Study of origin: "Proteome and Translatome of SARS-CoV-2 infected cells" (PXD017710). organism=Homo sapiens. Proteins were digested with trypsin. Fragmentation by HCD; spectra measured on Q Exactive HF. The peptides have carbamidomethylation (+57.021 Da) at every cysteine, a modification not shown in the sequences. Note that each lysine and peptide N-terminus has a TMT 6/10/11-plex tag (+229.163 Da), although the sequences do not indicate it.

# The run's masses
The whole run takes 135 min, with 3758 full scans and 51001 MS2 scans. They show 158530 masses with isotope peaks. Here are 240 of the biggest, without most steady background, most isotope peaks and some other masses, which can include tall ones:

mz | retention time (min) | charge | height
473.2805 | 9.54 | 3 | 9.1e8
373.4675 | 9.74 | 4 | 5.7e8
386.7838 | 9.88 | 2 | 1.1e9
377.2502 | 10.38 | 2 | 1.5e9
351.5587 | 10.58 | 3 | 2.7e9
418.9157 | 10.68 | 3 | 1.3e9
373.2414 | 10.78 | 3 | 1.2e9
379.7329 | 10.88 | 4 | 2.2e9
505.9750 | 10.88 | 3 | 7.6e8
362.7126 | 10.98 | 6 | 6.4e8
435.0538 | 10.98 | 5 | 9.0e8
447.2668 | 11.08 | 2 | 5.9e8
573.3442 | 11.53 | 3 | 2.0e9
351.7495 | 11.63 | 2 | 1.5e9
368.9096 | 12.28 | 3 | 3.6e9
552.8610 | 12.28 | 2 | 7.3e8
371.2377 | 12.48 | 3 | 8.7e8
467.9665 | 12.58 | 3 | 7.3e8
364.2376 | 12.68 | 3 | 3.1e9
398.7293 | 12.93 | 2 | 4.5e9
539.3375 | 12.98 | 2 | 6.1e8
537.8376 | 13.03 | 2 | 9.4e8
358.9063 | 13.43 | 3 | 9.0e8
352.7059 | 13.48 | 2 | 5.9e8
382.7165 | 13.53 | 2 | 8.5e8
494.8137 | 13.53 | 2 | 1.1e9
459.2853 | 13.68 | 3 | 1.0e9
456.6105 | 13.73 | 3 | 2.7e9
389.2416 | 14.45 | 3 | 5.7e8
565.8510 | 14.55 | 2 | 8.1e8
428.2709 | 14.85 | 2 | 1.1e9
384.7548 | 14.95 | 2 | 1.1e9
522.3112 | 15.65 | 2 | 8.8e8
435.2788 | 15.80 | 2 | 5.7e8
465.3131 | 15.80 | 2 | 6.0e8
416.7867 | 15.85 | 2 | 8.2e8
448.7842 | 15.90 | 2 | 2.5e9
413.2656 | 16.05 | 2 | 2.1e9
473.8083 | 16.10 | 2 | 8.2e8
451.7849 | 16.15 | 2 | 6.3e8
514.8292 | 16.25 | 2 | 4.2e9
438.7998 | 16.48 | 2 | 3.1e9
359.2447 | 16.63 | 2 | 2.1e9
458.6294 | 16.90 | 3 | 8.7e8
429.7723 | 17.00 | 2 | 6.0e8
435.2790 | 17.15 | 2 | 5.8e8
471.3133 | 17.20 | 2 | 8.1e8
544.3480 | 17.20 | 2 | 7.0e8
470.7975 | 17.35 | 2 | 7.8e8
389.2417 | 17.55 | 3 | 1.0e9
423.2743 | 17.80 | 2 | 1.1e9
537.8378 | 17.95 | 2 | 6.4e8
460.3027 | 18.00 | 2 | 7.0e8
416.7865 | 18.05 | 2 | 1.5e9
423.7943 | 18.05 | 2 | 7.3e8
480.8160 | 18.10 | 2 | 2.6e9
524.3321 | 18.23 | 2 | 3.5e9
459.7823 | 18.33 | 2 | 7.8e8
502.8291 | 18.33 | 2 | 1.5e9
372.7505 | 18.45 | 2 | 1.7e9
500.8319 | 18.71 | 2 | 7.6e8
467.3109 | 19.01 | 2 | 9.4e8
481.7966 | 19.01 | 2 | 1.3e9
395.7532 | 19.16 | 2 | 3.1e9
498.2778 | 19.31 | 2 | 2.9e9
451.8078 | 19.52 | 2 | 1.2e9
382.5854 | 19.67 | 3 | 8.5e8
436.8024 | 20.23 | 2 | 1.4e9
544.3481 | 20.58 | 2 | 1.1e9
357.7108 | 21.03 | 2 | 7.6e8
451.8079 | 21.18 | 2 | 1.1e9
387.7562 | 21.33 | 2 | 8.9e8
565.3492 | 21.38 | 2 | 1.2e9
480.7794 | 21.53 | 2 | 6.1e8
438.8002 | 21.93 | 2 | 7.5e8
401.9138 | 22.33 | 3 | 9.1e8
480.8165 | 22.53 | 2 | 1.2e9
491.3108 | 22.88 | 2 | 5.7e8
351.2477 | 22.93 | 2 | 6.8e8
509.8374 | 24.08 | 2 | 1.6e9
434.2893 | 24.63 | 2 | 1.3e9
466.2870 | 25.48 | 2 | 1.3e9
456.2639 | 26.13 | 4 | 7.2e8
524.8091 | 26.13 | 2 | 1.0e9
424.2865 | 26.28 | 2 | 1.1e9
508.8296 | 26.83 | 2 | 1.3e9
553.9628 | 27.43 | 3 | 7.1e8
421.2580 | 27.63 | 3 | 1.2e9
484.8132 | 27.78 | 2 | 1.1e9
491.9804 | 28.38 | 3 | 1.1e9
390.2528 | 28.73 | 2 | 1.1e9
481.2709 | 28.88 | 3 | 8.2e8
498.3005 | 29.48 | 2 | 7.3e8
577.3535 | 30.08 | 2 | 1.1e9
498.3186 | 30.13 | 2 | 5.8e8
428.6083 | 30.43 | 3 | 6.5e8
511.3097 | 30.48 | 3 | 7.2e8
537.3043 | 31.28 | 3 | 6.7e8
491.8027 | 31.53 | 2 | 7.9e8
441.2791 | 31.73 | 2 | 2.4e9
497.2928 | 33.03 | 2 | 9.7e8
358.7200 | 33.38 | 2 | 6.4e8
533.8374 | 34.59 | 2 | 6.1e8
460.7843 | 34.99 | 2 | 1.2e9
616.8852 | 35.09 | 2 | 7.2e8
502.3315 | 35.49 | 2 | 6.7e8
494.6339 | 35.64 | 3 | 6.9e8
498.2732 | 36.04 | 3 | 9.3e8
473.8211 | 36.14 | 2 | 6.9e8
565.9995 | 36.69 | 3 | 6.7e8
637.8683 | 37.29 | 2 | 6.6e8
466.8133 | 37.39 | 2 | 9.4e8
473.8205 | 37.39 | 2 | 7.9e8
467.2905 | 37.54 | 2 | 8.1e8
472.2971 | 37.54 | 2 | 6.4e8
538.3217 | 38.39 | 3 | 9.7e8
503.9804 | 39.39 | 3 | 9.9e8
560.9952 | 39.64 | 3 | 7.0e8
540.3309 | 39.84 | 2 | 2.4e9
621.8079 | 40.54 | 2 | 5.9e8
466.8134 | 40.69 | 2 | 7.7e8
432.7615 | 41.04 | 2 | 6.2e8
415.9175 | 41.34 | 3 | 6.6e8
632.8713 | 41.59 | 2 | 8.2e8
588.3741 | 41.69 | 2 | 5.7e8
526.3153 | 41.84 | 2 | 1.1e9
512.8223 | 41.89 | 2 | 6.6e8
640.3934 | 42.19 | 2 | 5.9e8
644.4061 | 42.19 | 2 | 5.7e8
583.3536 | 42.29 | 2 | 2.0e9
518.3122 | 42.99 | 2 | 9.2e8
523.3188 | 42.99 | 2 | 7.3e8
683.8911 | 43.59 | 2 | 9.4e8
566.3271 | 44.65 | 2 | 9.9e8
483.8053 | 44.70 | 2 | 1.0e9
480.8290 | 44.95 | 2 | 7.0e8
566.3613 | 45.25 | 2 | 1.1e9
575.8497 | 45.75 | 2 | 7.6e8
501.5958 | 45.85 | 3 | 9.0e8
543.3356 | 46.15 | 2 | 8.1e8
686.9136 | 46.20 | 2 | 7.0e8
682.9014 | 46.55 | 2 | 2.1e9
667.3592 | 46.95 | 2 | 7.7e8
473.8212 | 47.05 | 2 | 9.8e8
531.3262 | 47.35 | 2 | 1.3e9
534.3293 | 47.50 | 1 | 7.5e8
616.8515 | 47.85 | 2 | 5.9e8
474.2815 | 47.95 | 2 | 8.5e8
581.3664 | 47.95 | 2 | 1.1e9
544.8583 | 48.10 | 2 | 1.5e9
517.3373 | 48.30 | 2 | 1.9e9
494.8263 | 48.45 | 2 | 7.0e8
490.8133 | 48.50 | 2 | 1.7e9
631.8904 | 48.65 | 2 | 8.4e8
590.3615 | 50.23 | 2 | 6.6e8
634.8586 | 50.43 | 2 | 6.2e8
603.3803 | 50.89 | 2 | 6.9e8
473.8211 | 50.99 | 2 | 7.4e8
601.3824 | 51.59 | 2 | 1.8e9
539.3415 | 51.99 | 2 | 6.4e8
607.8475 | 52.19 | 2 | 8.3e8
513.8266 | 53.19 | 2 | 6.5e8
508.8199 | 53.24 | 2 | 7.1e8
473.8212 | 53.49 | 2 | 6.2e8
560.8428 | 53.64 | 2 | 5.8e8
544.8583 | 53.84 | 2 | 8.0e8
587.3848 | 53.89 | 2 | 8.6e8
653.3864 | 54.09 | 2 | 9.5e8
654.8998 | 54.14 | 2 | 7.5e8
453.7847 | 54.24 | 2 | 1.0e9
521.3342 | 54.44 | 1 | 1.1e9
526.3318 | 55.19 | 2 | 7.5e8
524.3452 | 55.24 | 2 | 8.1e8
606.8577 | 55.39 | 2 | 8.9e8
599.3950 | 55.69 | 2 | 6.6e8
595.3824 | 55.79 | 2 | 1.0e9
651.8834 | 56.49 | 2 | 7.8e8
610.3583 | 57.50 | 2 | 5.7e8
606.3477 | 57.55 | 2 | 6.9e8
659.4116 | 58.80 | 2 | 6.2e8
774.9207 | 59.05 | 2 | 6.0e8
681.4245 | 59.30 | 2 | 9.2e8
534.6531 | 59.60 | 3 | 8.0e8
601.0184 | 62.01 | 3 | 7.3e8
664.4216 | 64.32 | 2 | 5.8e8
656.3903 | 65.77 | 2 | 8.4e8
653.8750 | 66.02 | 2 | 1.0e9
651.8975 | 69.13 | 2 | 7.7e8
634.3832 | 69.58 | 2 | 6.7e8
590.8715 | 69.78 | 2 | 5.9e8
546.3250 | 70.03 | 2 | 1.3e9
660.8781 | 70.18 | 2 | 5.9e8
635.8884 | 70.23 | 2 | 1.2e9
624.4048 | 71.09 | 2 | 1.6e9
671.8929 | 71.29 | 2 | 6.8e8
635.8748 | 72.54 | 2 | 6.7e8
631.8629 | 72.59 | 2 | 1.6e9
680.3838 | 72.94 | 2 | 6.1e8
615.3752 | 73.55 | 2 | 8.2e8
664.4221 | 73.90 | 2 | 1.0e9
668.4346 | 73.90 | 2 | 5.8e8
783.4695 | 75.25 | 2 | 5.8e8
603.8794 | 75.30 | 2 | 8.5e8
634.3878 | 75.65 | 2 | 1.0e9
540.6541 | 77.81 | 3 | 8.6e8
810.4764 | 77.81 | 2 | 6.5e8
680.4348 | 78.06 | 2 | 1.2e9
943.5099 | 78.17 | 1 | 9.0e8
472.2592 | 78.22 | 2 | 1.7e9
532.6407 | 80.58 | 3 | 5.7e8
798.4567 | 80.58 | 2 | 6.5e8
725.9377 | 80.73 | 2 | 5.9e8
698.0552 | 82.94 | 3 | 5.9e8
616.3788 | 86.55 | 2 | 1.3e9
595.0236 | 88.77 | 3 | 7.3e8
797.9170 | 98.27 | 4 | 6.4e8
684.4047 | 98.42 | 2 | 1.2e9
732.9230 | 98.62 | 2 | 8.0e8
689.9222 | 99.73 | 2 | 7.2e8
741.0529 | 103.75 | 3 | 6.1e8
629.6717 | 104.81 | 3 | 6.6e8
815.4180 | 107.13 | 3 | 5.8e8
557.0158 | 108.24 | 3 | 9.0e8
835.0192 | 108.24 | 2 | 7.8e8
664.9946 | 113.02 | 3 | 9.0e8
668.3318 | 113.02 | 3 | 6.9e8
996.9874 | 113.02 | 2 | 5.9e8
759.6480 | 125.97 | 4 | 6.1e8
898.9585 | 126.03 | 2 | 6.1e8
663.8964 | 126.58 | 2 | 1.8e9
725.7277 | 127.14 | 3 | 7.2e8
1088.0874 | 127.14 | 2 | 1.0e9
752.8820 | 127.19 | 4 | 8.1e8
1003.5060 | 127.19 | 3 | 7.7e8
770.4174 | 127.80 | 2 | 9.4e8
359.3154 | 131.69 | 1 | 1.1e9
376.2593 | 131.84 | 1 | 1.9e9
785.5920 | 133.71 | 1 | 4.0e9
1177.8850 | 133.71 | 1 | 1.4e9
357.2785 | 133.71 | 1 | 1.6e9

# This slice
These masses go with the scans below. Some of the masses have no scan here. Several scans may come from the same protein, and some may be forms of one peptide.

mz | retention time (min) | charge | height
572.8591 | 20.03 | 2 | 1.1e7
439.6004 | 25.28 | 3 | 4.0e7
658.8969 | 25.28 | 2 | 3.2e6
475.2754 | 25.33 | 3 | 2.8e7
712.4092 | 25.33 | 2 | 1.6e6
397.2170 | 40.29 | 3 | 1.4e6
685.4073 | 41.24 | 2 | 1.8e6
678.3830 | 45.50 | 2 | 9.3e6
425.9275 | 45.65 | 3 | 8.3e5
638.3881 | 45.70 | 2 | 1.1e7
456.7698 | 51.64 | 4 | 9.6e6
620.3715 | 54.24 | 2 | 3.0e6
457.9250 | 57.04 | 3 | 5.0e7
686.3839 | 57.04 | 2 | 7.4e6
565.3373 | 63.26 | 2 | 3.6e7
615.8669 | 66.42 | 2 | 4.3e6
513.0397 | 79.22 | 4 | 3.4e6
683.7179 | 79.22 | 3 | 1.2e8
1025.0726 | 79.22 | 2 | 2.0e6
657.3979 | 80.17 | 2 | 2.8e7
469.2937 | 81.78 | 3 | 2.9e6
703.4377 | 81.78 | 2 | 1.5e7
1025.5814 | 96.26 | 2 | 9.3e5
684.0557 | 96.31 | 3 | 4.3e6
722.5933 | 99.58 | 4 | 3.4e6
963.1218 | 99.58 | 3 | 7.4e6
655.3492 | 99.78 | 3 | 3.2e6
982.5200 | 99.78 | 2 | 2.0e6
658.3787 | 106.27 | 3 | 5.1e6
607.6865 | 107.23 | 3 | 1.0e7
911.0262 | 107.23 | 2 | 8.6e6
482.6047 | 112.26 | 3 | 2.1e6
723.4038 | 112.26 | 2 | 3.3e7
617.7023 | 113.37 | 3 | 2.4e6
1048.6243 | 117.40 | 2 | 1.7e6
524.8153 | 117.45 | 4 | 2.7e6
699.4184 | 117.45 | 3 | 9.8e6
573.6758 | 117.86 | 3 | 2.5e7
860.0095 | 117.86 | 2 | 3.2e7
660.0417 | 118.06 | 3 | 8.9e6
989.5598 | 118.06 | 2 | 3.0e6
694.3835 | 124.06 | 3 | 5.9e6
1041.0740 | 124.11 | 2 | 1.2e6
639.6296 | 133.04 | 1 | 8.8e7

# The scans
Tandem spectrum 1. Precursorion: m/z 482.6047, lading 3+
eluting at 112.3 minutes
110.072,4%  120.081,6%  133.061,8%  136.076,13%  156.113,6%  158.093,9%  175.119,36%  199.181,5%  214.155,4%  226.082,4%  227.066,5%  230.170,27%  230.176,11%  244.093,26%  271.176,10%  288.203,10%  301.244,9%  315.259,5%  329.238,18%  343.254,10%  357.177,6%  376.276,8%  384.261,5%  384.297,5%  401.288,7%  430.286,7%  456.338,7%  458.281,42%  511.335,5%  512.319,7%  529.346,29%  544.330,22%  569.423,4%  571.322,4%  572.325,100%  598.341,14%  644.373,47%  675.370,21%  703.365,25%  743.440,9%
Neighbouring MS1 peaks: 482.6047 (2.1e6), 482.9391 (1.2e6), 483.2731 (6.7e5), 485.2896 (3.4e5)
Proposed sequence: VENMVDQLLR
Confidence: very strong
Peak labels: 158.09 y1-NH3 | 175.12 y1 | 226.08 int EN-H2O | 230.17 tag ion | 244.09 int EN | 271.18 y2-NH3 | 288.20 y2 | 301.24 a1 | 329.24 b1 | 357.18 int DQL | 384.26 y3-NH3 | 401.29 y3 | 430.29 a2 | 458.28 b2 | 511.34 y4-H2O | 512.32 y4-NH3 | 529.35 y4 | 544.33 a3 | 572.33 b3 | 644.37 y5 | 675.37 a4 | 703.37 b4 | 743.44 y6

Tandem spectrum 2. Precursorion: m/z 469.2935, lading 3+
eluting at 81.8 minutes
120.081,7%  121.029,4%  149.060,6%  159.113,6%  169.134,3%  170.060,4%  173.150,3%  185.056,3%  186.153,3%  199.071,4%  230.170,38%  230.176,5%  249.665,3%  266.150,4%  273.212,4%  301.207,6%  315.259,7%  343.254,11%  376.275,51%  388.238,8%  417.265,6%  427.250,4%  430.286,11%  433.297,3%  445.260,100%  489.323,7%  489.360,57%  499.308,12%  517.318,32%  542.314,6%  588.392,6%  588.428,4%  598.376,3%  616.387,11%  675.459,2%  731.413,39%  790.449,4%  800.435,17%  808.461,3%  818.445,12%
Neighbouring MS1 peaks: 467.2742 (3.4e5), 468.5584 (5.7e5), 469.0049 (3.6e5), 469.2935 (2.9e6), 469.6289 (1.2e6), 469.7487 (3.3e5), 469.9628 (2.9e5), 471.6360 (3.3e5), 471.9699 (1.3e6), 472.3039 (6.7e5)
Proposed sequence: LSSVDSVLK
Confidence: very strong
Peak labels: 230.17 tag ion | 315.26 a1 | 343.25 b1 | 376.28 y1 | 430.29 b2 | 489.32 a3 | 489.36 y2 | 499.31 b3-H2O | 517.32 b3 | 588.39 a4 | 588.43 y3 | 598.38 b4-H2O | 616.39 b4 | 675.46 y4 | 731.41 b5 | 790.45 a6 | 800.44 b6-H2O | 818.45 b6

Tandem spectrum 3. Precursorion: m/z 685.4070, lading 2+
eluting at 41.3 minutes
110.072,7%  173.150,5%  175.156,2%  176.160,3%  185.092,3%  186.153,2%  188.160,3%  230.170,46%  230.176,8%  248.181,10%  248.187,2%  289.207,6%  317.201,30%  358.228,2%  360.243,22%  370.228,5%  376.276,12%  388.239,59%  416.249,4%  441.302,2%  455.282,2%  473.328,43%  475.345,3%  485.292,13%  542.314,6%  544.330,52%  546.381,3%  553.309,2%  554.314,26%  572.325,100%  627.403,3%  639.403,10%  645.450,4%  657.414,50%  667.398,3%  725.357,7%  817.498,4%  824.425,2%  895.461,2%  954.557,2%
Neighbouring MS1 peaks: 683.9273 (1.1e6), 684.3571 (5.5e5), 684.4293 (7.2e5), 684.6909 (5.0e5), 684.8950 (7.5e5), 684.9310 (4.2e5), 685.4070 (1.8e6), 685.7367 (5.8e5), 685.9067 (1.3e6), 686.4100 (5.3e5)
Proposed sequence: WHGDVAVK
Confidence: strong
Peak labels: 110.07 H immonium | 230.17 tag ion | 376.28 y1 | 416.25 b1 | 475.35 y2 | 546.38 y3 | 553.31 b2 | 645.45 y4 | 725.36 b4 | 817.50 y6 | 824.43 b5 | 895.46 b6 | 954.56 y7

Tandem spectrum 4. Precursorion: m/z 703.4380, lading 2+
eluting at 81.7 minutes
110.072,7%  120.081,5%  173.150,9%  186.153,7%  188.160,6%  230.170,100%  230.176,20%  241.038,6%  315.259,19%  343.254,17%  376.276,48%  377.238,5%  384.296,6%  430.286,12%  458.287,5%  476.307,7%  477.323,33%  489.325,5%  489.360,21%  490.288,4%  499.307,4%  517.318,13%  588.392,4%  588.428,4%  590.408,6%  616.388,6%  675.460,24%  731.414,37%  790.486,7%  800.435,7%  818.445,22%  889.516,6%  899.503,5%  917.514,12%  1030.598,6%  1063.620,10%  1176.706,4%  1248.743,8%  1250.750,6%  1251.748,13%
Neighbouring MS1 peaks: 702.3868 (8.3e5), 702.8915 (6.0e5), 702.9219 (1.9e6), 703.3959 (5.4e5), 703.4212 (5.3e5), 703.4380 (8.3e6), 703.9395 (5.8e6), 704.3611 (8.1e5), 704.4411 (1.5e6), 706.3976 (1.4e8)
The same neutral mass as scan 2, at another charge and at about the same time. The peaks in common include scan 2's b3, b4, b5, b6, y1, y2, y3 and y4.
Proposed sequence: LSSVDSVLK
Confidence: very strong
Peak labels: 230.17 tag ion | 315.26 a1 | 343.25 b1 | 376.28 y1 | 430.29 b2 | 489.33 a3 | 489.36 y2 | 499.31 b3-H2O | 517.32 b3 | 588.39 a4 | 588.43 y3 | 616.39 b4 | 675.46 y4 | 731.41 b5 | 790.49 y5 | 800.44 b6-H2O | 818.45 b6 | 889.52 a7 | 899.50 b7-H2O | 917.51 b7 | 1030.60 b8 | 1063.62 y8

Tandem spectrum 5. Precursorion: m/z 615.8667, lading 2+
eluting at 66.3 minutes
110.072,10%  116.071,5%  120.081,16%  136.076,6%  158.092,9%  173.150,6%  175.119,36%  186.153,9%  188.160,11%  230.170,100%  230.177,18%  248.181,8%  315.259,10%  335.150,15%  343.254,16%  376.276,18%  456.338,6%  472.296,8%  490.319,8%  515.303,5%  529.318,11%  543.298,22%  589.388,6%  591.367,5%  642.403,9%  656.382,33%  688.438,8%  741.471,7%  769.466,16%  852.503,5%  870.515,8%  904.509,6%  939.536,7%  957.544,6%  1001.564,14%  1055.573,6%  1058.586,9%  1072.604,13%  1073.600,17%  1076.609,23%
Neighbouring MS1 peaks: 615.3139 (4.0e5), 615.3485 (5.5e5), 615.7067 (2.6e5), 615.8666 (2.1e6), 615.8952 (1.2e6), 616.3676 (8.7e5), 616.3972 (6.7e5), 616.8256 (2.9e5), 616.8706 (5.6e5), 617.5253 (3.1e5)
Proposed sequence: PSELLTSVR
Confidence: very strong
Peak labels: 158.09 y1-NH3 | 175.12 y1 | 230.17 tag ion | 515.30 a3 | 543.30 b3 | 656.38 b4 | 688.44 y6 | 741.47 a5 | 769.47 b5 | 852.50 b6-H2O | 870.52 b6 | 904.51 y8 | 939.54 b7-H2O | 957.54 b7

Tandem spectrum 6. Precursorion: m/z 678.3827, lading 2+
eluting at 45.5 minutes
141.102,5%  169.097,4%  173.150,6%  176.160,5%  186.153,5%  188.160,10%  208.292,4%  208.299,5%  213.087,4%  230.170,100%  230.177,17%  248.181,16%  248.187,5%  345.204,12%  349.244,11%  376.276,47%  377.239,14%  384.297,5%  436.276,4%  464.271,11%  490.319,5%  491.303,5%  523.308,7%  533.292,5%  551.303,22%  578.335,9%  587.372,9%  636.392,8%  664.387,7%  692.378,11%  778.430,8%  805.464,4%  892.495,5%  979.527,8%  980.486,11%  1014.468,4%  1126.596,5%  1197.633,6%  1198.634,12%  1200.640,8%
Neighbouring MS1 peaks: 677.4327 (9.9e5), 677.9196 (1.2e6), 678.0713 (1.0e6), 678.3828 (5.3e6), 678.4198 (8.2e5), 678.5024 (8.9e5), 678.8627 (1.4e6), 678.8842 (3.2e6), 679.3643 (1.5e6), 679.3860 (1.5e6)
Proposed sequence: FSSINSDK
Confidence: very strong
Peak labels: 230.17 tag ion | 349.24 a1 | 376.28 y1 | 377.24 b1 | 436.28 a2 | 464.27 b2 | 491.30 y2 | 523.31 a3 | 533.29 b3-H2O | 551.30 b3 | 578.34 y3 | 636.39 a4 | 664.39 b4 | 692.38 y4 | 778.43 b5 | 805.46 y5 | 892.50 y6 | 979.53 y7 | 980.49 b7

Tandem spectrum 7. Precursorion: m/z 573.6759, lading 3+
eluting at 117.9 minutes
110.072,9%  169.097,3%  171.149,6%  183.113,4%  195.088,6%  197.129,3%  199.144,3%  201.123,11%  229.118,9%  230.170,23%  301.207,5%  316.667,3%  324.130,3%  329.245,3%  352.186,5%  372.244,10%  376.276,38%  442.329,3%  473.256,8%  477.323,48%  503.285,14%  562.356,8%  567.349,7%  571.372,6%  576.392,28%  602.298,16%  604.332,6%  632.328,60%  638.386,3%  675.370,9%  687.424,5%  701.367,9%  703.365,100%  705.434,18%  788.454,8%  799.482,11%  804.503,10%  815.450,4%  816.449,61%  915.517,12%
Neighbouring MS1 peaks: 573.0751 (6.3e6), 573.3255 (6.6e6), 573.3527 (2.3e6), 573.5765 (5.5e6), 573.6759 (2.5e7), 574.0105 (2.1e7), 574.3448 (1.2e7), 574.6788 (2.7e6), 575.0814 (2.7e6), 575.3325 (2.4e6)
Proposed sequence: AAMEALVVEVTK
Confidence: very strong
Peak labels: 171.15 int VV-CO | 183.11 int VT-H2O | 199.14 int VV | 201.12 int VT | 229.12 int VE | 230.17 tag ion | 301.21 b1 | 372.24 b2 | 376.28 y1 | 477.32 y2 | 503.29 b3 | 576.39 y3 | 604.33 a4 | 632.33 b4 | 675.37 a5 | 687.42 y4-H2O | 703.37 b5 | 705.43 y4 | 788.45 a6 | 804.50 y5 | 816.45 b6 | 915.52 b7

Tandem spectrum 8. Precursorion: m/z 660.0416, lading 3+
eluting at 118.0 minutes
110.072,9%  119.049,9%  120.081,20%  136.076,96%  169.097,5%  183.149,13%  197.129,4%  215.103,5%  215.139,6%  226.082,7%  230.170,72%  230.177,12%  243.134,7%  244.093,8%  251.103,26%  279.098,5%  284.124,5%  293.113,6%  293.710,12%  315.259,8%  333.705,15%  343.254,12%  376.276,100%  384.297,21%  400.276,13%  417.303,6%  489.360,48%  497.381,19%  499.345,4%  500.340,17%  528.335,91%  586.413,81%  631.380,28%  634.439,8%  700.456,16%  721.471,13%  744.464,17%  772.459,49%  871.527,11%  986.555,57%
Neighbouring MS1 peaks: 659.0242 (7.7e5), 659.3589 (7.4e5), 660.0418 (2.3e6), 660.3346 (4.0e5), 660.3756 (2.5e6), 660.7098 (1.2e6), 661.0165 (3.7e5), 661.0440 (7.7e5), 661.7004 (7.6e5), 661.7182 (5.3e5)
Proposed sequence: LGQMIVDYENPLK
Confidence: very strong
Peak labels: 136.08 Y immonium | 215.10 int VD | 226.08 int EN-H2O | 230.17 tag ion | 244.09 int EN | 251.10 int DY-CO | 279.10 int DY | 293.11 int YE | 293.71 y3++ | 315.26 a1 | 343.25 b1 | 376.28 y1 | 400.28 b2 | 489.36 y2 | 500.34 a3 | 528.34 b3 | 586.41 y3 | 700.46 y4 | 744.46 a5 | 772.46 b5 | 871.53 b6 | 986.56 b7

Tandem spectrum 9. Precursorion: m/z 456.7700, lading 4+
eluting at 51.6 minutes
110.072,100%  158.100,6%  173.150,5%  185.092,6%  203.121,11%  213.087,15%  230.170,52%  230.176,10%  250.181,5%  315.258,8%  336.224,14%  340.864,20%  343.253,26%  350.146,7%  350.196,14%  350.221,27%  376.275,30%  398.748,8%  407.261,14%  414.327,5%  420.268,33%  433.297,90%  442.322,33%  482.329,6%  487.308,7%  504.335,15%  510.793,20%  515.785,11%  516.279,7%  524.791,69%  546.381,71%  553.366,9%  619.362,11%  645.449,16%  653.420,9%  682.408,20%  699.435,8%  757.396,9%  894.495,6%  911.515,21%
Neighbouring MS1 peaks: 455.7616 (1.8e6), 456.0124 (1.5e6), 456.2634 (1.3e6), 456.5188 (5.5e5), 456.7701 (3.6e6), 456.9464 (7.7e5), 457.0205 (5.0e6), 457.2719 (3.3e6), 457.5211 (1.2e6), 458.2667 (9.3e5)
Proposed sequence: LRAEPDHMVLGK
Confidence: very strong
Peak labels: 110.07 H immonium | 185.09 int PD-CO | 213.09 int PD | 230.17 tag ion | 250.18 b2++ | 315.26 a1 | 343.25 b1 | 350.15 int PDH | 350.20 b7+++ | 350.22 b4++ | 376.28 y1 | 398.75 b5++ | 433.30 y2 | 482.33 b2-NH3 | 515.79 b7-H2O++ | 516.28 b7-NH3++ | 524.79 b7++ | 546.38 y3 | 553.37 b3-NH3 | 645.45 y4 | 682.41 b4-NH3 | 699.44 b4 | 894.50 b6-NH3 | 911.52 b6

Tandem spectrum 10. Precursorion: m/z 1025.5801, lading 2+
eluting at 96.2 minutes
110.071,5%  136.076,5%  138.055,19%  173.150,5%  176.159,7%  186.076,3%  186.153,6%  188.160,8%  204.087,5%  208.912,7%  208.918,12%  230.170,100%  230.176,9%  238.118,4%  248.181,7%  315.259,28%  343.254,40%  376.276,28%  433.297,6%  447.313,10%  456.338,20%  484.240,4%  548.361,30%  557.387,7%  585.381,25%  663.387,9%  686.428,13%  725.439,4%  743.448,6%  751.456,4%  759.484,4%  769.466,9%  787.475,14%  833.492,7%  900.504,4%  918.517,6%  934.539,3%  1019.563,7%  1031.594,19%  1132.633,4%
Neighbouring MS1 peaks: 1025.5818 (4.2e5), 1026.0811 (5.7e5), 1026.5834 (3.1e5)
Proposed sequence: ILETTMTPTGIDTAK
Confidence: very strong
Peak labels: 230.17 tag ion | 315.26 a1 | 343.25 b1 | 376.28 y1 | 447.31 y2 | 456.34 b2 | 484.24 int PTGID | 548.36 y3 | 557.39 a3 | 585.38 b3 | 663.39 y4 | 686.43 b4 | 759.48 a5 | 769.47 b5-H2O | 787.48 b5 | 833.49 y6 | 900.50 b6-H2O | 918.52 b6 | 934.54 y7 | 1019.56 b7 | 1031.59 y8 | 1132.63 y9

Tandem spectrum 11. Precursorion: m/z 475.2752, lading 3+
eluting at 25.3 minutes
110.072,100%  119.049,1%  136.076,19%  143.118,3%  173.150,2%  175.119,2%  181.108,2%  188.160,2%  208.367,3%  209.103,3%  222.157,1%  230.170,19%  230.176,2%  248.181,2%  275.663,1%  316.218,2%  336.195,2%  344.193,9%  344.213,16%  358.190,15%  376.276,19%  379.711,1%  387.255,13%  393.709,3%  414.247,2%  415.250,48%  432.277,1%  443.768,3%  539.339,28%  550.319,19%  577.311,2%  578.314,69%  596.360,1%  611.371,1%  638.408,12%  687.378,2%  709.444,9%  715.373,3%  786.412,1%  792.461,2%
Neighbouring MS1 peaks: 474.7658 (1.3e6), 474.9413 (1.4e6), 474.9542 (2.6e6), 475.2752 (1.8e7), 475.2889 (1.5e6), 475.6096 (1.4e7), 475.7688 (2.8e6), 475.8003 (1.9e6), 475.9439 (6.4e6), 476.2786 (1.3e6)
Proposed sequence: NAYHAVYK
Confidence: very strong
Peak labels: 110.07 H immonium | 136.08 Y immonium | 181.11 int HA-CO | 209.10 int HA | 230.17 tag ion | 316.22 a1 | 344.21 b1 | 358.19 b4++ | 376.28 y1 | 387.26 a2 | 393.71 b5++ | 415.25 b2 | 539.34 y2 | 550.32 a3 | 578.31 b3 | 638.41 y3 | 687.38 a4 | 709.44 y4 | 715.37 b4 | 786.41 b5

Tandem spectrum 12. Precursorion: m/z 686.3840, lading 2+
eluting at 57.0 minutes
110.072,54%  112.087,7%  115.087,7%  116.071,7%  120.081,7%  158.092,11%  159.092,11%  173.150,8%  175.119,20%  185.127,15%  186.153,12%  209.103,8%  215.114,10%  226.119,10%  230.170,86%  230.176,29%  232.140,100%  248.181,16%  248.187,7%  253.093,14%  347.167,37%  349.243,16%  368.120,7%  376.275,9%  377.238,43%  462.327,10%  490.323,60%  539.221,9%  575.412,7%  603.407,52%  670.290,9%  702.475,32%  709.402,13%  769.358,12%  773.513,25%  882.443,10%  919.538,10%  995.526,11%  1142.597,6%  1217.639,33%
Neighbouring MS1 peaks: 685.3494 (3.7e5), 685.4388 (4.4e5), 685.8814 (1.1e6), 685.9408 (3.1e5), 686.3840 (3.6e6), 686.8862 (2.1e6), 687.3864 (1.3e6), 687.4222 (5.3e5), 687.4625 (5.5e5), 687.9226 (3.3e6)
Proposed sequence: FLIVAHDDGR
Confidence: very strong
Peak labels: 110.07 H immonium | 112.09 R-NH3 immonium | 120.08 F immonium | 158.09 y1-NH3 | 175.12 y1 | 209.10 int AH | 215.11 y2-NH3 | 230.17 tag ion | 232.14 y2 | 253.09 int HD | 347.17 y3 | 349.24 a1 | 368.12 int HDD | 377.24 b1 | 462.33 a2 | 490.32 b2 | 575.41 a3 | 603.41 b3 | 670.29 y6 | 702.48 b4 | 769.36 y7 | 773.51 b5 | 882.44 y8 | 995.53 y9

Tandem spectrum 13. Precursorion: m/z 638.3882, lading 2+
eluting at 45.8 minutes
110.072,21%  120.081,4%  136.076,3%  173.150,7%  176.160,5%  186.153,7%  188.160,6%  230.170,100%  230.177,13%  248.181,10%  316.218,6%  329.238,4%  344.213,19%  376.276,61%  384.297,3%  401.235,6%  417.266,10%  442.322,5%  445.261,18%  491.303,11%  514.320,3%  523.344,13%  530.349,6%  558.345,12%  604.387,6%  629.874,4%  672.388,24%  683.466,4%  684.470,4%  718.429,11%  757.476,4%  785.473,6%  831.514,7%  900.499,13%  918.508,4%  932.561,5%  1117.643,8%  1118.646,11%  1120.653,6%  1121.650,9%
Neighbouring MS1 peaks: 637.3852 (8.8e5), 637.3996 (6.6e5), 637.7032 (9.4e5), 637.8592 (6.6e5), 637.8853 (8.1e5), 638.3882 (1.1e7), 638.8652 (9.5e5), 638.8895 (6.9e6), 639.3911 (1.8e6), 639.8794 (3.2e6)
Proposed sequence: NTLNIDK
Confidence: very strong
Peak labels: 230.17 tag ion | 316.22 a1 | 344.21 b1 | 376.28 y1 | 417.27 a2 | 445.26 b2 | 491.30 y2 | 530.35 a3 | 558.35 b3 | 604.39 y3 | 629.87 p-NH3++ | 672.39 b4 | 718.43 y4 | 757.48 a5 | 785.47 b5 | 831.51 y5 | 900.50 b6 | 932.56 y6

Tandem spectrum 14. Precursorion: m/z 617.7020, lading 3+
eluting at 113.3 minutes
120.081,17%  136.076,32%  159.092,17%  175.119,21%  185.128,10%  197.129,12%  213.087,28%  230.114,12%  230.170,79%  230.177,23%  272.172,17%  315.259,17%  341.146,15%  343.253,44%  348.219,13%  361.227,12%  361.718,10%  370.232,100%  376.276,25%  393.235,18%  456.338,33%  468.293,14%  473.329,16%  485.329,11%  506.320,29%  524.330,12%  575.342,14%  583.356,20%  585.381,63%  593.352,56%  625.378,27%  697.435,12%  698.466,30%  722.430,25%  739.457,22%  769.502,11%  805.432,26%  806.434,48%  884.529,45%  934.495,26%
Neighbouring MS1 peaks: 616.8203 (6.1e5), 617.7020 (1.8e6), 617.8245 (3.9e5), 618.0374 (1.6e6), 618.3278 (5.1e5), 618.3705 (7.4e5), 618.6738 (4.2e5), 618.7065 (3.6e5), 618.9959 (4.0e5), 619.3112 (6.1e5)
Proposed sequence: LLELADIDPTLRPR
Confidence: very strong
Peak labels: 175.12 y1 | 185.13 int LA | 213.09 int DP | 230.17 tag ion | 272.17 y2 | 315.26 a1 | 343.25 b1 | 361.23 y6-H2O++ | 361.72 y6-NH3++ | 370.23 y6++ | 456.34 b2 | 468.29 int PTLR | 524.33 y4-NH3 | 585.38 b3 | 625.38 y5-NH3 | 698.47 b4 | 722.43 y6-NH3 | 739.46 y6 | 769.50 b5 | 884.53 b6

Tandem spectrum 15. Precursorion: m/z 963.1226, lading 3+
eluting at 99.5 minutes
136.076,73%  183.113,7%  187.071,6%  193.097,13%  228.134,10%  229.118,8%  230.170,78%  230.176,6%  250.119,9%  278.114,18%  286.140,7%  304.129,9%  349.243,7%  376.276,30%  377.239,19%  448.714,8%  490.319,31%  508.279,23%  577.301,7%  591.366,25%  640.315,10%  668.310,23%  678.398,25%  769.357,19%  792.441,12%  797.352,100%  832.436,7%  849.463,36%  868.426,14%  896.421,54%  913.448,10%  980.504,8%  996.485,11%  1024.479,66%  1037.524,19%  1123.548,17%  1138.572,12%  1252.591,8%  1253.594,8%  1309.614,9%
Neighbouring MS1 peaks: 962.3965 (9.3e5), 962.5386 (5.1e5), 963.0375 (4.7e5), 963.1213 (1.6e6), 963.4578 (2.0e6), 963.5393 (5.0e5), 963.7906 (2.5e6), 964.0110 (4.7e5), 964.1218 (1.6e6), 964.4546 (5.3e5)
Proposed sequence: FMCEVQVEGYNYTGMGNSTNK
Confidence: very strong
Peak labels: 136.08 Y immonium | 187.07 int EG | 228.13 int VQ | 229.12 int EV | 230.17 tag ion | 250.12 int YN-CO | 278.11 int YN | 286.14 int VEG | 349.24 a1 | 376.28 y1 | 377.24 b1 | 490.32 y2 | 508.28 b2 | 591.37 y3 | 640.32 a3 | 668.31 b3 | 678.40 y4 | 769.36 a4 | 792.44 y5 | 797.35 b4 | 832.44 y6-NH3 | 849.46 y6 | 868.43 a5 | 896.42 b5 | 980.50 y7 | 996.49 a6 | 1024.48 b6 | 1037.52 y8 | 1123.55 b7 | 1138.57 y9 | 1252.59 b8 | 1253.59 b8 isotope | 1309.61 b9

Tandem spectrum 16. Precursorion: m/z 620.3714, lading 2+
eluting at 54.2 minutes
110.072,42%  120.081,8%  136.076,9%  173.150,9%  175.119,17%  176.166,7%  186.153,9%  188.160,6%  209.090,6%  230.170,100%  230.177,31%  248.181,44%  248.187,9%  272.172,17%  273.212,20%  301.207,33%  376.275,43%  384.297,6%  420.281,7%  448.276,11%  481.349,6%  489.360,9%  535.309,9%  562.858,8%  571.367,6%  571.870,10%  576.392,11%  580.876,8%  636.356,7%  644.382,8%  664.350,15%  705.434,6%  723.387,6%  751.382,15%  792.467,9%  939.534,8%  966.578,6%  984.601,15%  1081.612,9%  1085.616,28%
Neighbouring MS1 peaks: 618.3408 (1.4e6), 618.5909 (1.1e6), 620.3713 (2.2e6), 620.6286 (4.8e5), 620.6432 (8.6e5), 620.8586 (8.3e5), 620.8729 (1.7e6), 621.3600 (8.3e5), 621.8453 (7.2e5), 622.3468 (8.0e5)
Proposed sequence: AFSESLK
Confidence: very strong
Peak labels: 120.08 F immonium | 230.17 tag ion | 273.21 a1 | 301.21 b1 | 376.28 y1 | 420.28 a2 | 448.28 b2 | 489.36 y2 | 535.31 b3 | 576.39 y3 | 636.36 a4 | 664.35 b4 | 705.43 y4 | 723.39 a5 | 751.38 b5 | 792.47 y5 | 939.53 y6

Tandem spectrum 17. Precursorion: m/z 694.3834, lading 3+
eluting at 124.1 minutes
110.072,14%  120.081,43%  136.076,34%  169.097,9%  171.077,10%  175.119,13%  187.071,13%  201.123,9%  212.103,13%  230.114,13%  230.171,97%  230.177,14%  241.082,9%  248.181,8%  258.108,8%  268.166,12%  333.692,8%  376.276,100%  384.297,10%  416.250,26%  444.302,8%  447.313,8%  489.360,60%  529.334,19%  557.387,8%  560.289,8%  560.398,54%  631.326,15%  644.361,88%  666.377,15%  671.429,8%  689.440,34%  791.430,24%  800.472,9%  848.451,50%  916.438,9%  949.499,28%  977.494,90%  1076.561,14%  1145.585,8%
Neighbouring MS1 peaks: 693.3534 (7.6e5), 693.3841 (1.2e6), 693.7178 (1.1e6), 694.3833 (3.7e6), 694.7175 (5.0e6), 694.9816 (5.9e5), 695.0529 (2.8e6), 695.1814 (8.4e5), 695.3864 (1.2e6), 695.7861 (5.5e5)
Proposed sequence: WLDFGEVSTQEALK
Confidence: very strong
Peak labels: 120.08 F immonium | 187.07 int GE | 212.10 int TQ-H2O | 230.11 int TQ | 230.17 tag ion | 258.11 int QE | 376.28 y1 | 416.25 b1 | 489.36 y2 | 529.33 b2 | 560.40 y3 | 644.36 b3 | 671.43 y4-H2O | 689.44 y4 | 791.43 b4 | 800.47 y5-NH3 | 848.45 b5 | 949.50 a6 | 977.49 b6 | 1076.56 b7 | 1145.59 b8-H2O

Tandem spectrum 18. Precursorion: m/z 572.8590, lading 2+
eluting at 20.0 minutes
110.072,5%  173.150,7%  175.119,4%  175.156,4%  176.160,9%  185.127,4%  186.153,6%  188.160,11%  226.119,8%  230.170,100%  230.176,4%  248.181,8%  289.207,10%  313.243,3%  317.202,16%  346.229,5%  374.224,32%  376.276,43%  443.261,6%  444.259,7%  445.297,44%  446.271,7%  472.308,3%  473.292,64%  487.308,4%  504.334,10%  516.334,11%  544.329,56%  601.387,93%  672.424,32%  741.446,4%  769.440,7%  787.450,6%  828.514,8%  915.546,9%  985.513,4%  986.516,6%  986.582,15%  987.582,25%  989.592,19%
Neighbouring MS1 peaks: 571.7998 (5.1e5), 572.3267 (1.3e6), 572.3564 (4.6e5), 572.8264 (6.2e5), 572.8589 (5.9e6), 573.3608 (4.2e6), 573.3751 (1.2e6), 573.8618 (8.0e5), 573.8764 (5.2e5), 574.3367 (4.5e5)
Proposed sequence: SGVAPQK
Confidence: very strong
Peak labels: 226.12 int PQ | 230.17 tag ion | 289.21 a1 | 317.20 b1 | 346.23 a2 | 374.22 b2 | 376.28 y1 | 445.30 a3 | 473.29 b3 | 487.31 y2-NH3 | 504.33 y2 | 516.33 a4 | 544.33 b4 | 601.39 y3 | 672.42 y4 | 741.45 a6 | 769.44 b6 | 828.51 y6

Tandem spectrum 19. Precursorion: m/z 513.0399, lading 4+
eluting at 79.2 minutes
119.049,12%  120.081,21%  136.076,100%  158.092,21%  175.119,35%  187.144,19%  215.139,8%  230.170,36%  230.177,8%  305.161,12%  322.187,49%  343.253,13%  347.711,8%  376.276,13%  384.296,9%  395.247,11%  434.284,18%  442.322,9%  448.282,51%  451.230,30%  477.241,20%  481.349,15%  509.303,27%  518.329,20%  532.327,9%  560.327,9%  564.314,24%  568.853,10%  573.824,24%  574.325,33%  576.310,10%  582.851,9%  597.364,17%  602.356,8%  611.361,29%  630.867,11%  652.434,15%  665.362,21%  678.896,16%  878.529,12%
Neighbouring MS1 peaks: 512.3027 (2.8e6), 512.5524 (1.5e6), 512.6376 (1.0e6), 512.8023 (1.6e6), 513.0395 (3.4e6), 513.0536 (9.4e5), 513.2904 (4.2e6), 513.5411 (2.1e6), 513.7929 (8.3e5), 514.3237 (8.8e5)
Proposed sequence: LVARPEPATGYTLEFR
Confidence: very strong
Peak labels: 120.08 F immonium | 136.08 Y immonium | 158.09 y1-NH3 | 175.12 y1 | 187.14 int TL-CO | 215.14 int TL | 230.17 tag ion | 305.16 y2-NH3 | 322.19 y2 | 343.25 b1 | 442.32 b2 | 448.28 b6++ | 451.23 y3 | 532.33 b8++ | 564.31 y4 | 582.85 b9++ | 602.36 b10-H2O++ | 611.36 b10++ | 652.43 b4-NH3 | 665.36 y5 | 878.53 b6-NH3

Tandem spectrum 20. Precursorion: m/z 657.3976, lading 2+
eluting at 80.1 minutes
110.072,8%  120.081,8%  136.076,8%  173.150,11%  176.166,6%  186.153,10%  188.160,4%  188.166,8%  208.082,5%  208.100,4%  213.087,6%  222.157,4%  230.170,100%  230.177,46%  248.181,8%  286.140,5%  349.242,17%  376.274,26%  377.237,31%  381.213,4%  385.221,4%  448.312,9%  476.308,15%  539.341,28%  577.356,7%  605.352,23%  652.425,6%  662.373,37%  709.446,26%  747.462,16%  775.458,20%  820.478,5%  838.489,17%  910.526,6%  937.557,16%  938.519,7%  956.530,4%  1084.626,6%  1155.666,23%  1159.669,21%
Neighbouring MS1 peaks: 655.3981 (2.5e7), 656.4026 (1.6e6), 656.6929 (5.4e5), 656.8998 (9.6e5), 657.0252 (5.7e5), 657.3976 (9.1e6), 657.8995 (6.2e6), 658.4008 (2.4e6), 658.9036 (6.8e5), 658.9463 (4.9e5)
Proposed sequence: FVEGLYK
Confidence: weak
Other contenders: FVEGIYK - weak
Peak labels (best match): 120.08 F immonium | 136.08 Y immonium | 230.17 tag ion | 286.14 int VEG | 349.24 a1 | 376.27 y1 | 377.24 b1 | 448.31 a2 | 476.31 b2 | 539.34 y2 | 577.36 a3 | 605.35 b3 | 652.43 y3 | 662.37 b4 | 709.45 y4 | 747.46 a5 | 775.46 b5 | 820.48 y5-H2O | 838.49 y5 | 910.53 a6 | 937.56 y6 | 938.52 b6

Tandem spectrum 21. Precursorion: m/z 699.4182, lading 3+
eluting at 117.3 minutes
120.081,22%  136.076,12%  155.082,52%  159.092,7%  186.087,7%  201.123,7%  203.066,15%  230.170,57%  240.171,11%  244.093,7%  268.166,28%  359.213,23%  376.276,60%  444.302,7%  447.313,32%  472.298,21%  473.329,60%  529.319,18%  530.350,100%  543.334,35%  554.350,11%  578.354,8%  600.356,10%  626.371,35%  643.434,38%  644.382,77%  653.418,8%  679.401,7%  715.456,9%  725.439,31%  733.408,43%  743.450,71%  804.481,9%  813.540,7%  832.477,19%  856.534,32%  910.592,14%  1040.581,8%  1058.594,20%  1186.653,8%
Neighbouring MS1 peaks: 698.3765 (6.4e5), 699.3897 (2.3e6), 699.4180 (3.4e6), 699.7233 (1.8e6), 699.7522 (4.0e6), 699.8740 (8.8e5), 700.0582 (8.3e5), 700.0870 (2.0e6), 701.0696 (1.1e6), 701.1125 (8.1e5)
Proposed sequence: ELATVLSDQPGLLGPK
Confidence: very strong
Peak labels: 155.08 int PG | 201.12 int TV | 203.07 int SD | 230.17 tag ion | 244.09 int DQ | 268.17 int PGL | 359.21 b1 | 376.28 y1 | 444.30 a2 | 472.30 b2 | 473.33 y2 | 530.35 y3 | 543.33 b3 | 626.37 b4-H2O | 643.43 y4 | 644.38 b4 | 715.46 a5 | 725.44 b5-H2O | 743.45 b5 | 813.54 y6 | 856.53 b6 | 910.59 y7 | 1040.58 b8-H2O | 1058.59 b8 | 1186.65 b9

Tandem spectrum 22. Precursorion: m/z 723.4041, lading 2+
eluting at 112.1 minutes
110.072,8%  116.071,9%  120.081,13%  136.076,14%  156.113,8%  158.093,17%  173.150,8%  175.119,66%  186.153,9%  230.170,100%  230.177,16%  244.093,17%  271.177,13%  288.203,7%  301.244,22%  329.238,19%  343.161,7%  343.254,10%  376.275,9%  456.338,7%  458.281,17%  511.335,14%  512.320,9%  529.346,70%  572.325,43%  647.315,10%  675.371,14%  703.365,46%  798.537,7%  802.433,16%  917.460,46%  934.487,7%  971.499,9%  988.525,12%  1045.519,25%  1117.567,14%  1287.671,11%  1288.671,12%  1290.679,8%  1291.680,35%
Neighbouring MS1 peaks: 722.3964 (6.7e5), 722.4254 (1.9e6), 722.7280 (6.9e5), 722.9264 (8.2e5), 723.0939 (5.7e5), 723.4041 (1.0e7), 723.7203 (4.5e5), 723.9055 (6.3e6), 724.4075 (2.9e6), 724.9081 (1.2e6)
Same neutral mass as scan 1, in a different charge state and at about the same time. The peaks in common include scan 1's b1, b2, b3, b4, y1, y2 and y4.
Proposed sequence: VENMVDQLLR
Confidence: very strong
Peak labels: 158.09 y1-NH3 | 175.12 y1 | 230.17 tag ion | 244.09 int EN | 271.18 y2-NH3 | 288.20 y2 | 301.24 a1 | 329.24 b1 | 343.16 int VDQ | 458.28 b2 | 511.34 y4-H2O | 512.32 y4-NH3 | 529.35 y4 | 572.33 b3 | 675.37 a4 | 703.37 b4 | 802.43 b5 | 917.46 b6 | 971.50 y8-NH3 | 988.53 y8 | 1045.52 b7 | 1117.57 y9

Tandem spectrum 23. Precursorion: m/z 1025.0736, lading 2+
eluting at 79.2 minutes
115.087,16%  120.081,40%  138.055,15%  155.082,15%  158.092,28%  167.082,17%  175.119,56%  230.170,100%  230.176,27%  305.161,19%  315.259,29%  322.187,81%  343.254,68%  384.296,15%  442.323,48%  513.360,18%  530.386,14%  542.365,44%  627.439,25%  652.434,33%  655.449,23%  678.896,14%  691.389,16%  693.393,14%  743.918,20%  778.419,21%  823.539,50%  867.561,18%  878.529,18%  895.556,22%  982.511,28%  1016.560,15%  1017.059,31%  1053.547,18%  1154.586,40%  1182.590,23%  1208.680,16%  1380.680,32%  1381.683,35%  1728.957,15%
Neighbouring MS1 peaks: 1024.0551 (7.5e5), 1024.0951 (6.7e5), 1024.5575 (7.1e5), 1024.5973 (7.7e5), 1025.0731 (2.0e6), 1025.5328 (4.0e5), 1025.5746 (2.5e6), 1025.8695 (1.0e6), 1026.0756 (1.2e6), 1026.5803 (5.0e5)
Same neutral mass as scan 19, in a different charge state and at about the same time. Recurring here: scan 19's b1, b2, y1 and y2.
Proposed sequence: LVARPEPATGYTLEFR
Confidence: strong
Peak labels: 120.08 F immonium | 158.09 y1-NH3 | 175.12 y1 | 230.17 tag ion | 305.16 y2-NH3 | 315.26 a1 | 322.19 y2 | 343.25 b1 | 442.32 b2 | 513.36 b3 | 652.43 b4-NH3 | 867.56 a6 | 878.53 b6-NH3 | 895.56 b6 | 1016.56 p-NH3++ | 1017.06 p-NH3++ isotope | 1154.59 y10 | 1380.68 y12 | 1381.68 y12 isotope

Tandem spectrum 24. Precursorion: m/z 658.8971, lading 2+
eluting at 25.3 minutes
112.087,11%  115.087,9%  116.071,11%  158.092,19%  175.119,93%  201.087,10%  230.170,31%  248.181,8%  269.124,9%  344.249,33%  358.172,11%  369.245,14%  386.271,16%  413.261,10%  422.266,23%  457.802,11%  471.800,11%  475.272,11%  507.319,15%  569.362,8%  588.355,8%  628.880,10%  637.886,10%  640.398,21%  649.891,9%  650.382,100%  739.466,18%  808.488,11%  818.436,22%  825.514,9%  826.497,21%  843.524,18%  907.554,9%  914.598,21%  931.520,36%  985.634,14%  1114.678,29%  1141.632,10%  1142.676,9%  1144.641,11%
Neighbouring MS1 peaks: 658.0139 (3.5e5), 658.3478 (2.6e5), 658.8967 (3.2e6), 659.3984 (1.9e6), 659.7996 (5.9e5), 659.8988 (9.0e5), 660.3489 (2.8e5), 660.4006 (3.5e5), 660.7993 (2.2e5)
Proposed sequence: RISAVSVAER
Confidence: very strong
Peak labels: 112.09 R-NH3 immonium | 158.09 y1-NH3 | 175.12 y1 | 201.09 int AE | 230.17 tag ion | 358.17 y3-NH3 | 386.27 b1 | 413.26 b6-H2O++ | 422.27 b6++ | 471.80 b7++ | 507.32 b8++ | 569.36 b3-NH3 | 640.40 b4-NH3 | 649.89 p-H2O++ | 650.38 p-NH3++ | 739.47 b5-NH3 | 818.44 y8 | 825.51 b6-H2O | 826.50 b6-NH3 | 843.52 b6 | 931.52 y9 | 1114.68 a9 | 1142.68 b9

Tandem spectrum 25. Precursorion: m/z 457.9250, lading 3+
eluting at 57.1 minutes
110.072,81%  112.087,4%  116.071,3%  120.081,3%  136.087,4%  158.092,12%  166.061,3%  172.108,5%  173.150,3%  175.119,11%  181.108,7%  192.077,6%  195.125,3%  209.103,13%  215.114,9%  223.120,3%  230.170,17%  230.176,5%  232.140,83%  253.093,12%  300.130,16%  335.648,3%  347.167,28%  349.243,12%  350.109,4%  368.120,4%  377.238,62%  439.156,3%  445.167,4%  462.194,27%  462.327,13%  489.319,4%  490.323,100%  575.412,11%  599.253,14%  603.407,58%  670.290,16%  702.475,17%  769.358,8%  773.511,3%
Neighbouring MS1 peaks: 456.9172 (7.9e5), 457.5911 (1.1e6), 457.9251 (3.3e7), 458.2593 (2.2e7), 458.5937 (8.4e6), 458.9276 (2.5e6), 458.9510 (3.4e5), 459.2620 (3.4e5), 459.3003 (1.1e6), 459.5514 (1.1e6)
Same neutral mass as scan 12, in a different charge state and at about the same time. Recurring here: that scan's b3, b4, b5, y1, y2, y3, y6 and y7.
Proposed sequence: FLIVAHDDGR
Confidence: very strong
Peak labels: 110.07 H immonium | 112.09 R-NH3 immonium | 120.08 F immonium | 158.09 y1-NH3 | 175.12 y1 | 181.11 int AH-CO | 209.10 int AH | 215.11 y2-NH3 | 230.17 tag ion | 232.14 y2 | 253.09 int HD | 300.13 y5++ | 335.65 y6++ | 347.17 y3 | 349.24 a1 | 368.12 int HDD | 377.24 b1 | 439.16 int AHDD | 445.17 y4-NH3 | 462.19 y4 | 462.33 a2 | 490.32 b2 | 575.41 a3 | 599.25 y5 | 603.41 b3 | 670.29 y6 | 702.48 b4 | 769.36 y7 | 773.51 b5

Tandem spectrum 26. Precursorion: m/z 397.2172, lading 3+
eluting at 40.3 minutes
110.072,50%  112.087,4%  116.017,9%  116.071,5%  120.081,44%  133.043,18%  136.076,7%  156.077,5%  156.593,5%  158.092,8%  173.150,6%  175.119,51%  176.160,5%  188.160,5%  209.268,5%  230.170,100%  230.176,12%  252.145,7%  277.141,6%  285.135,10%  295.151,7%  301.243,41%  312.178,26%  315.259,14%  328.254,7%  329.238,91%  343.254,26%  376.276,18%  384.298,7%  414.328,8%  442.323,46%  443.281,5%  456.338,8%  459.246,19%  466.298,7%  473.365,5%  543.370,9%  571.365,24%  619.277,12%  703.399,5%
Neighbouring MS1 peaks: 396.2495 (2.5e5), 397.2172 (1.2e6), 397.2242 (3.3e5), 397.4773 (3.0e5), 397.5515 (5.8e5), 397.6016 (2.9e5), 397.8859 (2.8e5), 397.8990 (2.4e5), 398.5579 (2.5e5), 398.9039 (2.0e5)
Proposed sequence: VLECFHR
Confidence: very strong
Peak labels: 110.07 H immonium | 112.09 R-NH3 immonium | 120.08 F immonium | 133.04 C(cam) immonium | 156.59 y2++ | 158.09 y1-NH3 | 175.12 y1 | 230.17 tag ion | 285.14 int FH | 295.15 y2-NH3 | 301.24 a1 | 312.18 y2 | 329.24 b1 | 414.33 a2 | 442.32 b2 | 459.25 y3 | 543.37 a3 | 571.37 b3 | 619.28 y4

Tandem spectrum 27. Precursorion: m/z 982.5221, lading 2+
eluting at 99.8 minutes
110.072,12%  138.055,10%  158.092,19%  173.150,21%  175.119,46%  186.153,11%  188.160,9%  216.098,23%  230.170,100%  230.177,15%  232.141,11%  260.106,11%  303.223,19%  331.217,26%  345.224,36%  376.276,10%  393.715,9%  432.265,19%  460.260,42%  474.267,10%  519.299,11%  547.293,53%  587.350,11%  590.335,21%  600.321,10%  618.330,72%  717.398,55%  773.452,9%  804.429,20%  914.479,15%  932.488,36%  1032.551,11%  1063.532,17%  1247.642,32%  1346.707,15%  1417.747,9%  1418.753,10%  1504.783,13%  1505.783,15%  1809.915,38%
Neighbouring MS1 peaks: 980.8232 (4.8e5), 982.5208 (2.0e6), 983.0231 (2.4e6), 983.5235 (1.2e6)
Proposed sequence: TESAVSQMQSVIELGR
Confidence: very strong
Peak labels: 158.09 y1-NH3 | 175.12 y1 | 216.10 int SQ | 230.17 tag ion | 232.14 y2 | 260.11 int QM | 303.22 a1 | 331.22 b1 | 345.22 y3 | 432.27 a2 | 460.26 b2 | 474.27 y4 | 519.30 a3 | 547.29 b3 | 587.35 y5 | 590.34 a4 | 600.32 b4-H2O | 618.33 b4 | 717.40 b5 | 773.45 y7 | 804.43 b6 | 914.48 b7-H2O | 932.49 b7 | 1032.55 y9 | 1063.53 b8 | 1247.64 y11 | 1346.71 y12 | 1417.75 y13 | 1418.75 y13 isotope | 1504.78 y14 | 1505.78 y14 isotope

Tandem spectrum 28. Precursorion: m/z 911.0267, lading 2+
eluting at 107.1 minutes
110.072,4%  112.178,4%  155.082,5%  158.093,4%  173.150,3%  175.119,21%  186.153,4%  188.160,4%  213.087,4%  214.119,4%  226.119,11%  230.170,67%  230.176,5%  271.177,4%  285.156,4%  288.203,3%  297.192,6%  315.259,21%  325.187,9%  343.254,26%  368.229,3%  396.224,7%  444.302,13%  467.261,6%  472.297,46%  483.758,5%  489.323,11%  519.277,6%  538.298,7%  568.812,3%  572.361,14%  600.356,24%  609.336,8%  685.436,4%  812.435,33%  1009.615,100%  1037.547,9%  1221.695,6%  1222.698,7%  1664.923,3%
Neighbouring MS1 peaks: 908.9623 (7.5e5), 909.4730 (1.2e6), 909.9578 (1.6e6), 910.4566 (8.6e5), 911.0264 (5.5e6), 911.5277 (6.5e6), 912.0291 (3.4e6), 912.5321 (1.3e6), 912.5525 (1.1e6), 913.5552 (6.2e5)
Proposed sequence: LEQPDPGAVAAAAILR
Confidence: very strong
Peak labels: 155.08 int PG | 158.09 y1-NH3 | 175.12 y1 | 213.09 int PD | 214.12 int AAA | 226.12 int QP | 230.17 tag ion | 271.18 y2-NH3 | 285.16 int AAAA | 288.20 y2 | 315.26 a1 | 325.19 int PGAV | 343.25 b1 | 396.22 int PGAVA | 444.30 a2 | 467.26 int PGAVAA | 472.30 b2 | 572.36 a3 | 600.36 b3 | 685.44 y7 | 812.44 b5 | 1009.62 y11 | 1037.55 b8 | 1221.70 y13 | 1222.70 y13 isotope

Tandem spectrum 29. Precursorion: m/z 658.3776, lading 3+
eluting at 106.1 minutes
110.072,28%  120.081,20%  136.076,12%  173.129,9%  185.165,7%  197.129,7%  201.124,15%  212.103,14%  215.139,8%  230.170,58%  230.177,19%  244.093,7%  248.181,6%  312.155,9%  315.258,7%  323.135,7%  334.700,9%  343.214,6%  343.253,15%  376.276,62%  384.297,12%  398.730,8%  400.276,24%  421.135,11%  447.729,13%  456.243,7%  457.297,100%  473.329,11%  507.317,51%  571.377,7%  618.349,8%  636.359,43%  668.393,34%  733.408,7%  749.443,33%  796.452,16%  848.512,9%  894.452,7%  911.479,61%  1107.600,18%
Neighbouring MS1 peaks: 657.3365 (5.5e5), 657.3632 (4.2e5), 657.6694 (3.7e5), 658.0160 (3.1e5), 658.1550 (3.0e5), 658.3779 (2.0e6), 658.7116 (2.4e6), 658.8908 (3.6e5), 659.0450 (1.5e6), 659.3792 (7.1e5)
Proposed sequence: LGGPNQDLTVLEMK
Confidence: very strong
Peak labels: 173.13 int TV-CO | 197.13 int LT-H2O | 201.12 int TV | 212.10 int PN | 215.14 int LT | 230.17 tag ion | 244.09 int QD | 315.26 a1 | 343.25 b1 | 376.28 y1 | 400.28 b2 | 457.30 b3 | 507.32 y2 | 618.35 y3-H2O | 636.36 y3 | 668.39 b5 | 749.44 y4 | 796.45 b6 | 848.51 y5 | 894.45 b7-NH3 | 911.48 b7 | 1107.60 b9-H2O

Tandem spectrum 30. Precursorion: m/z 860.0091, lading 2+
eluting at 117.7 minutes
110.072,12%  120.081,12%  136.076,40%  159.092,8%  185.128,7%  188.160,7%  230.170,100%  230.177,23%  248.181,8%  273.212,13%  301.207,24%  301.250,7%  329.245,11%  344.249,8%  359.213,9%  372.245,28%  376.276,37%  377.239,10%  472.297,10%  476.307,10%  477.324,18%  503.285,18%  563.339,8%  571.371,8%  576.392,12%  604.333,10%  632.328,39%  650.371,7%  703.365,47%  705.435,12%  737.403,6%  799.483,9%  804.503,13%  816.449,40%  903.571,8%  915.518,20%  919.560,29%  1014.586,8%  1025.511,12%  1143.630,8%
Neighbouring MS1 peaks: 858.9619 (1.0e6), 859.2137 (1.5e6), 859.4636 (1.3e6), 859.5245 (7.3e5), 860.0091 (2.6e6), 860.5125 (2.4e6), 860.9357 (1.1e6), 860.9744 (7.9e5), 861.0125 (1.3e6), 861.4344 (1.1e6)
Same neutral mass as scan 7, in a different charge state and at about the same time. Recurring here: scan 7's b5, b6, b7, y1, y2, y3, y4 and y5.
Proposed sequence: AAMEALVVEVTK
Confidence: very strong
Peak labels: 185.13 int AL | 230.17 tag ion | 273.21 a1 | 301.21 b1 | 344.25 a2 | 372.25 b2 | 376.28 y1 | 477.32 y2 | 503.29 b3 | 576.39 y3 | 604.33 a4 | 632.33 b4 | 703.37 b5 | 705.44 y4 | 804.50 y5 | 816.45 b6 | 903.57 y6 | 915.52 b7 | 1014.59 b8 | 1143.63 b9

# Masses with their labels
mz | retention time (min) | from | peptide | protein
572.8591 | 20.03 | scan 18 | SGVAPQK | OS9
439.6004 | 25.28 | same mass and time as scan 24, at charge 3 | RISAVSVAER | DHX9
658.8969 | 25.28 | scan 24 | RISAVSVAER | DHX9
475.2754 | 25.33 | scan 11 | NAYHAVYK | NCKAP1
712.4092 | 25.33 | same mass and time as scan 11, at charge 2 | NAYHAVYK | NCKAP1
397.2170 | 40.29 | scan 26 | VLECFHR | MAPKAPK3
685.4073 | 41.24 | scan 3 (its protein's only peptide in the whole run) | WHGDVAVK | ARAF (or a close relative) (rests on one peptide)
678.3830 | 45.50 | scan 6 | FSSINSDK | SYNRG
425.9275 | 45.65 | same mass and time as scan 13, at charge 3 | NTLNIDK | NUP58
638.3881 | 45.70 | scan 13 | NTLNIDK | NUP58
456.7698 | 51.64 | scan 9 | LRAEPDHMVLGK | IARS1
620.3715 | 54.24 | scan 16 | AFSESLK | TFB1M
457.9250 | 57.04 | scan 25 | FLIVAHDDGR | FSCN1
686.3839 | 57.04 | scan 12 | FLIVAHDDGR | FSCN1
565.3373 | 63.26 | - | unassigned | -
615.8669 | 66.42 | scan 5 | PSELLTSVR | NCKAP1
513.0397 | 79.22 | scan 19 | LVARPEPATGYTLEFR | FSCN1
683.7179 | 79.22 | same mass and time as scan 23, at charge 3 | LVARPEPATGYTLEFR | FSCN1
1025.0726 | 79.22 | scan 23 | LVARPEPATGYTLEFR | FSCN1
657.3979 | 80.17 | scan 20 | FVEGLYK (I or L uncertain) | TTR
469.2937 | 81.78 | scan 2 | LSSVDSVLK | NCKAP1
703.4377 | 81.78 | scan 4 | LSSVDSVLK | NCKAP1
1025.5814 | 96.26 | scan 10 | ILETTMTPTGIDTAK | SYNRG
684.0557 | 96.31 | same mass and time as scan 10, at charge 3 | ILETTMTPTGIDTAK | SYNRG
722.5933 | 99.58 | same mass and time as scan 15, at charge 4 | FMCEVQVEGYNYTGMGNSTNK | DHX9
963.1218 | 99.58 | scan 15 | FMCEVQVEGYNYTGMGNSTNK | DHX9
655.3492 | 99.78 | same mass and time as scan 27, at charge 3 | TESAVSQMQSVIELGR | IARS1
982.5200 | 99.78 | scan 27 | TESAVSQMQSVIELGR | IARS1
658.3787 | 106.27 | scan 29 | LGGPNQDLTVLEMK | OS9
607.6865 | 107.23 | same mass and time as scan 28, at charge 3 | LEQPDPGAVAAAAILR | TKFC
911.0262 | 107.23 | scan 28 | LEQPDPGAVAAAAILR | TKFC
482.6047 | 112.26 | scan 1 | VENMVDQLLR | IARS1
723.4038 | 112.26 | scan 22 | VENMVDQLLR | IARS1
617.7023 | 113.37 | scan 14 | LLELADIDPTLRPR | TFB1M
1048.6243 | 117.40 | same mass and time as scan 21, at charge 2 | ELATVLSDQPGLLGPK | NCKAP1
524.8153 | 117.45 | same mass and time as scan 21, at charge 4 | ELATVLSDQPGLLGPK | NCKAP1
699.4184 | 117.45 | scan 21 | ELATVLSDQPGLLGPK | NCKAP1
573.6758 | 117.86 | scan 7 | AAMEALVVEVTK | DHX9
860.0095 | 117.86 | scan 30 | AAMEALVVEVTK | DHX9
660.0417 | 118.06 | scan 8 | LGQMIVDYENPLK | NCKAP1
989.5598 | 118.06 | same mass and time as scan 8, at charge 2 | LGQMIVDYENPLK | NCKAP1
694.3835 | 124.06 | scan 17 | WLDFGEVSTQEALK | HMCES
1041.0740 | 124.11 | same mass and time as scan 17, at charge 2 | WLDFGEVSTQEALK | HMCES
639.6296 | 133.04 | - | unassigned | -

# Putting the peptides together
- Scans 1, 9, 22 and 27: 3 peptides of Isoleucine--tRNA ligase, cytoplasmic (IARS1, P41252). These scans cover residues 419-428, 818-833 and 892-903 of its 1262 residues.
- Scans 2, 4, 5, 8, 11 and 21: 5 peptides of Nck-associated protein 1 (NCKAP1, Q9Y2A7). These scans cover residues 178-190, 352-367, 736-744, 897-905 and 1114-1121 of its 1128 residues.
- Scans 6 and 10: 2 peptides of Synergin gamma (SYNRG, Q9UMZ2). These scans cover residues 306-320 and 784-791 of its 1314 residues.
- Scans 7, 15, 24 and 30: 3 peptides of ATP-dependent RNA helicase A (DHX9, Q08211). These scans cover residues 34-54, 447-456 and 1105-1116 of its 1270 residues.
- Scans 12, 19, 23 and 25: 2 peptides of Fascin (FSCN1, Q16658). These scans cover residues 91-100 and 202-217 of its 493 residues.
- Scans 14 and 16: 2 peptides of Dimethyladenosine transferase 1, mitochondrial (TFB1M, Q8WVM0). These scans cover residues 120-126 and 280-293 of its 346 residues.
- Scans 18 and 29: 2 peptides of Protein OS-9 (OS9, Q13438). These scans cover residues 289-295 and 550-563 of its 667 residues.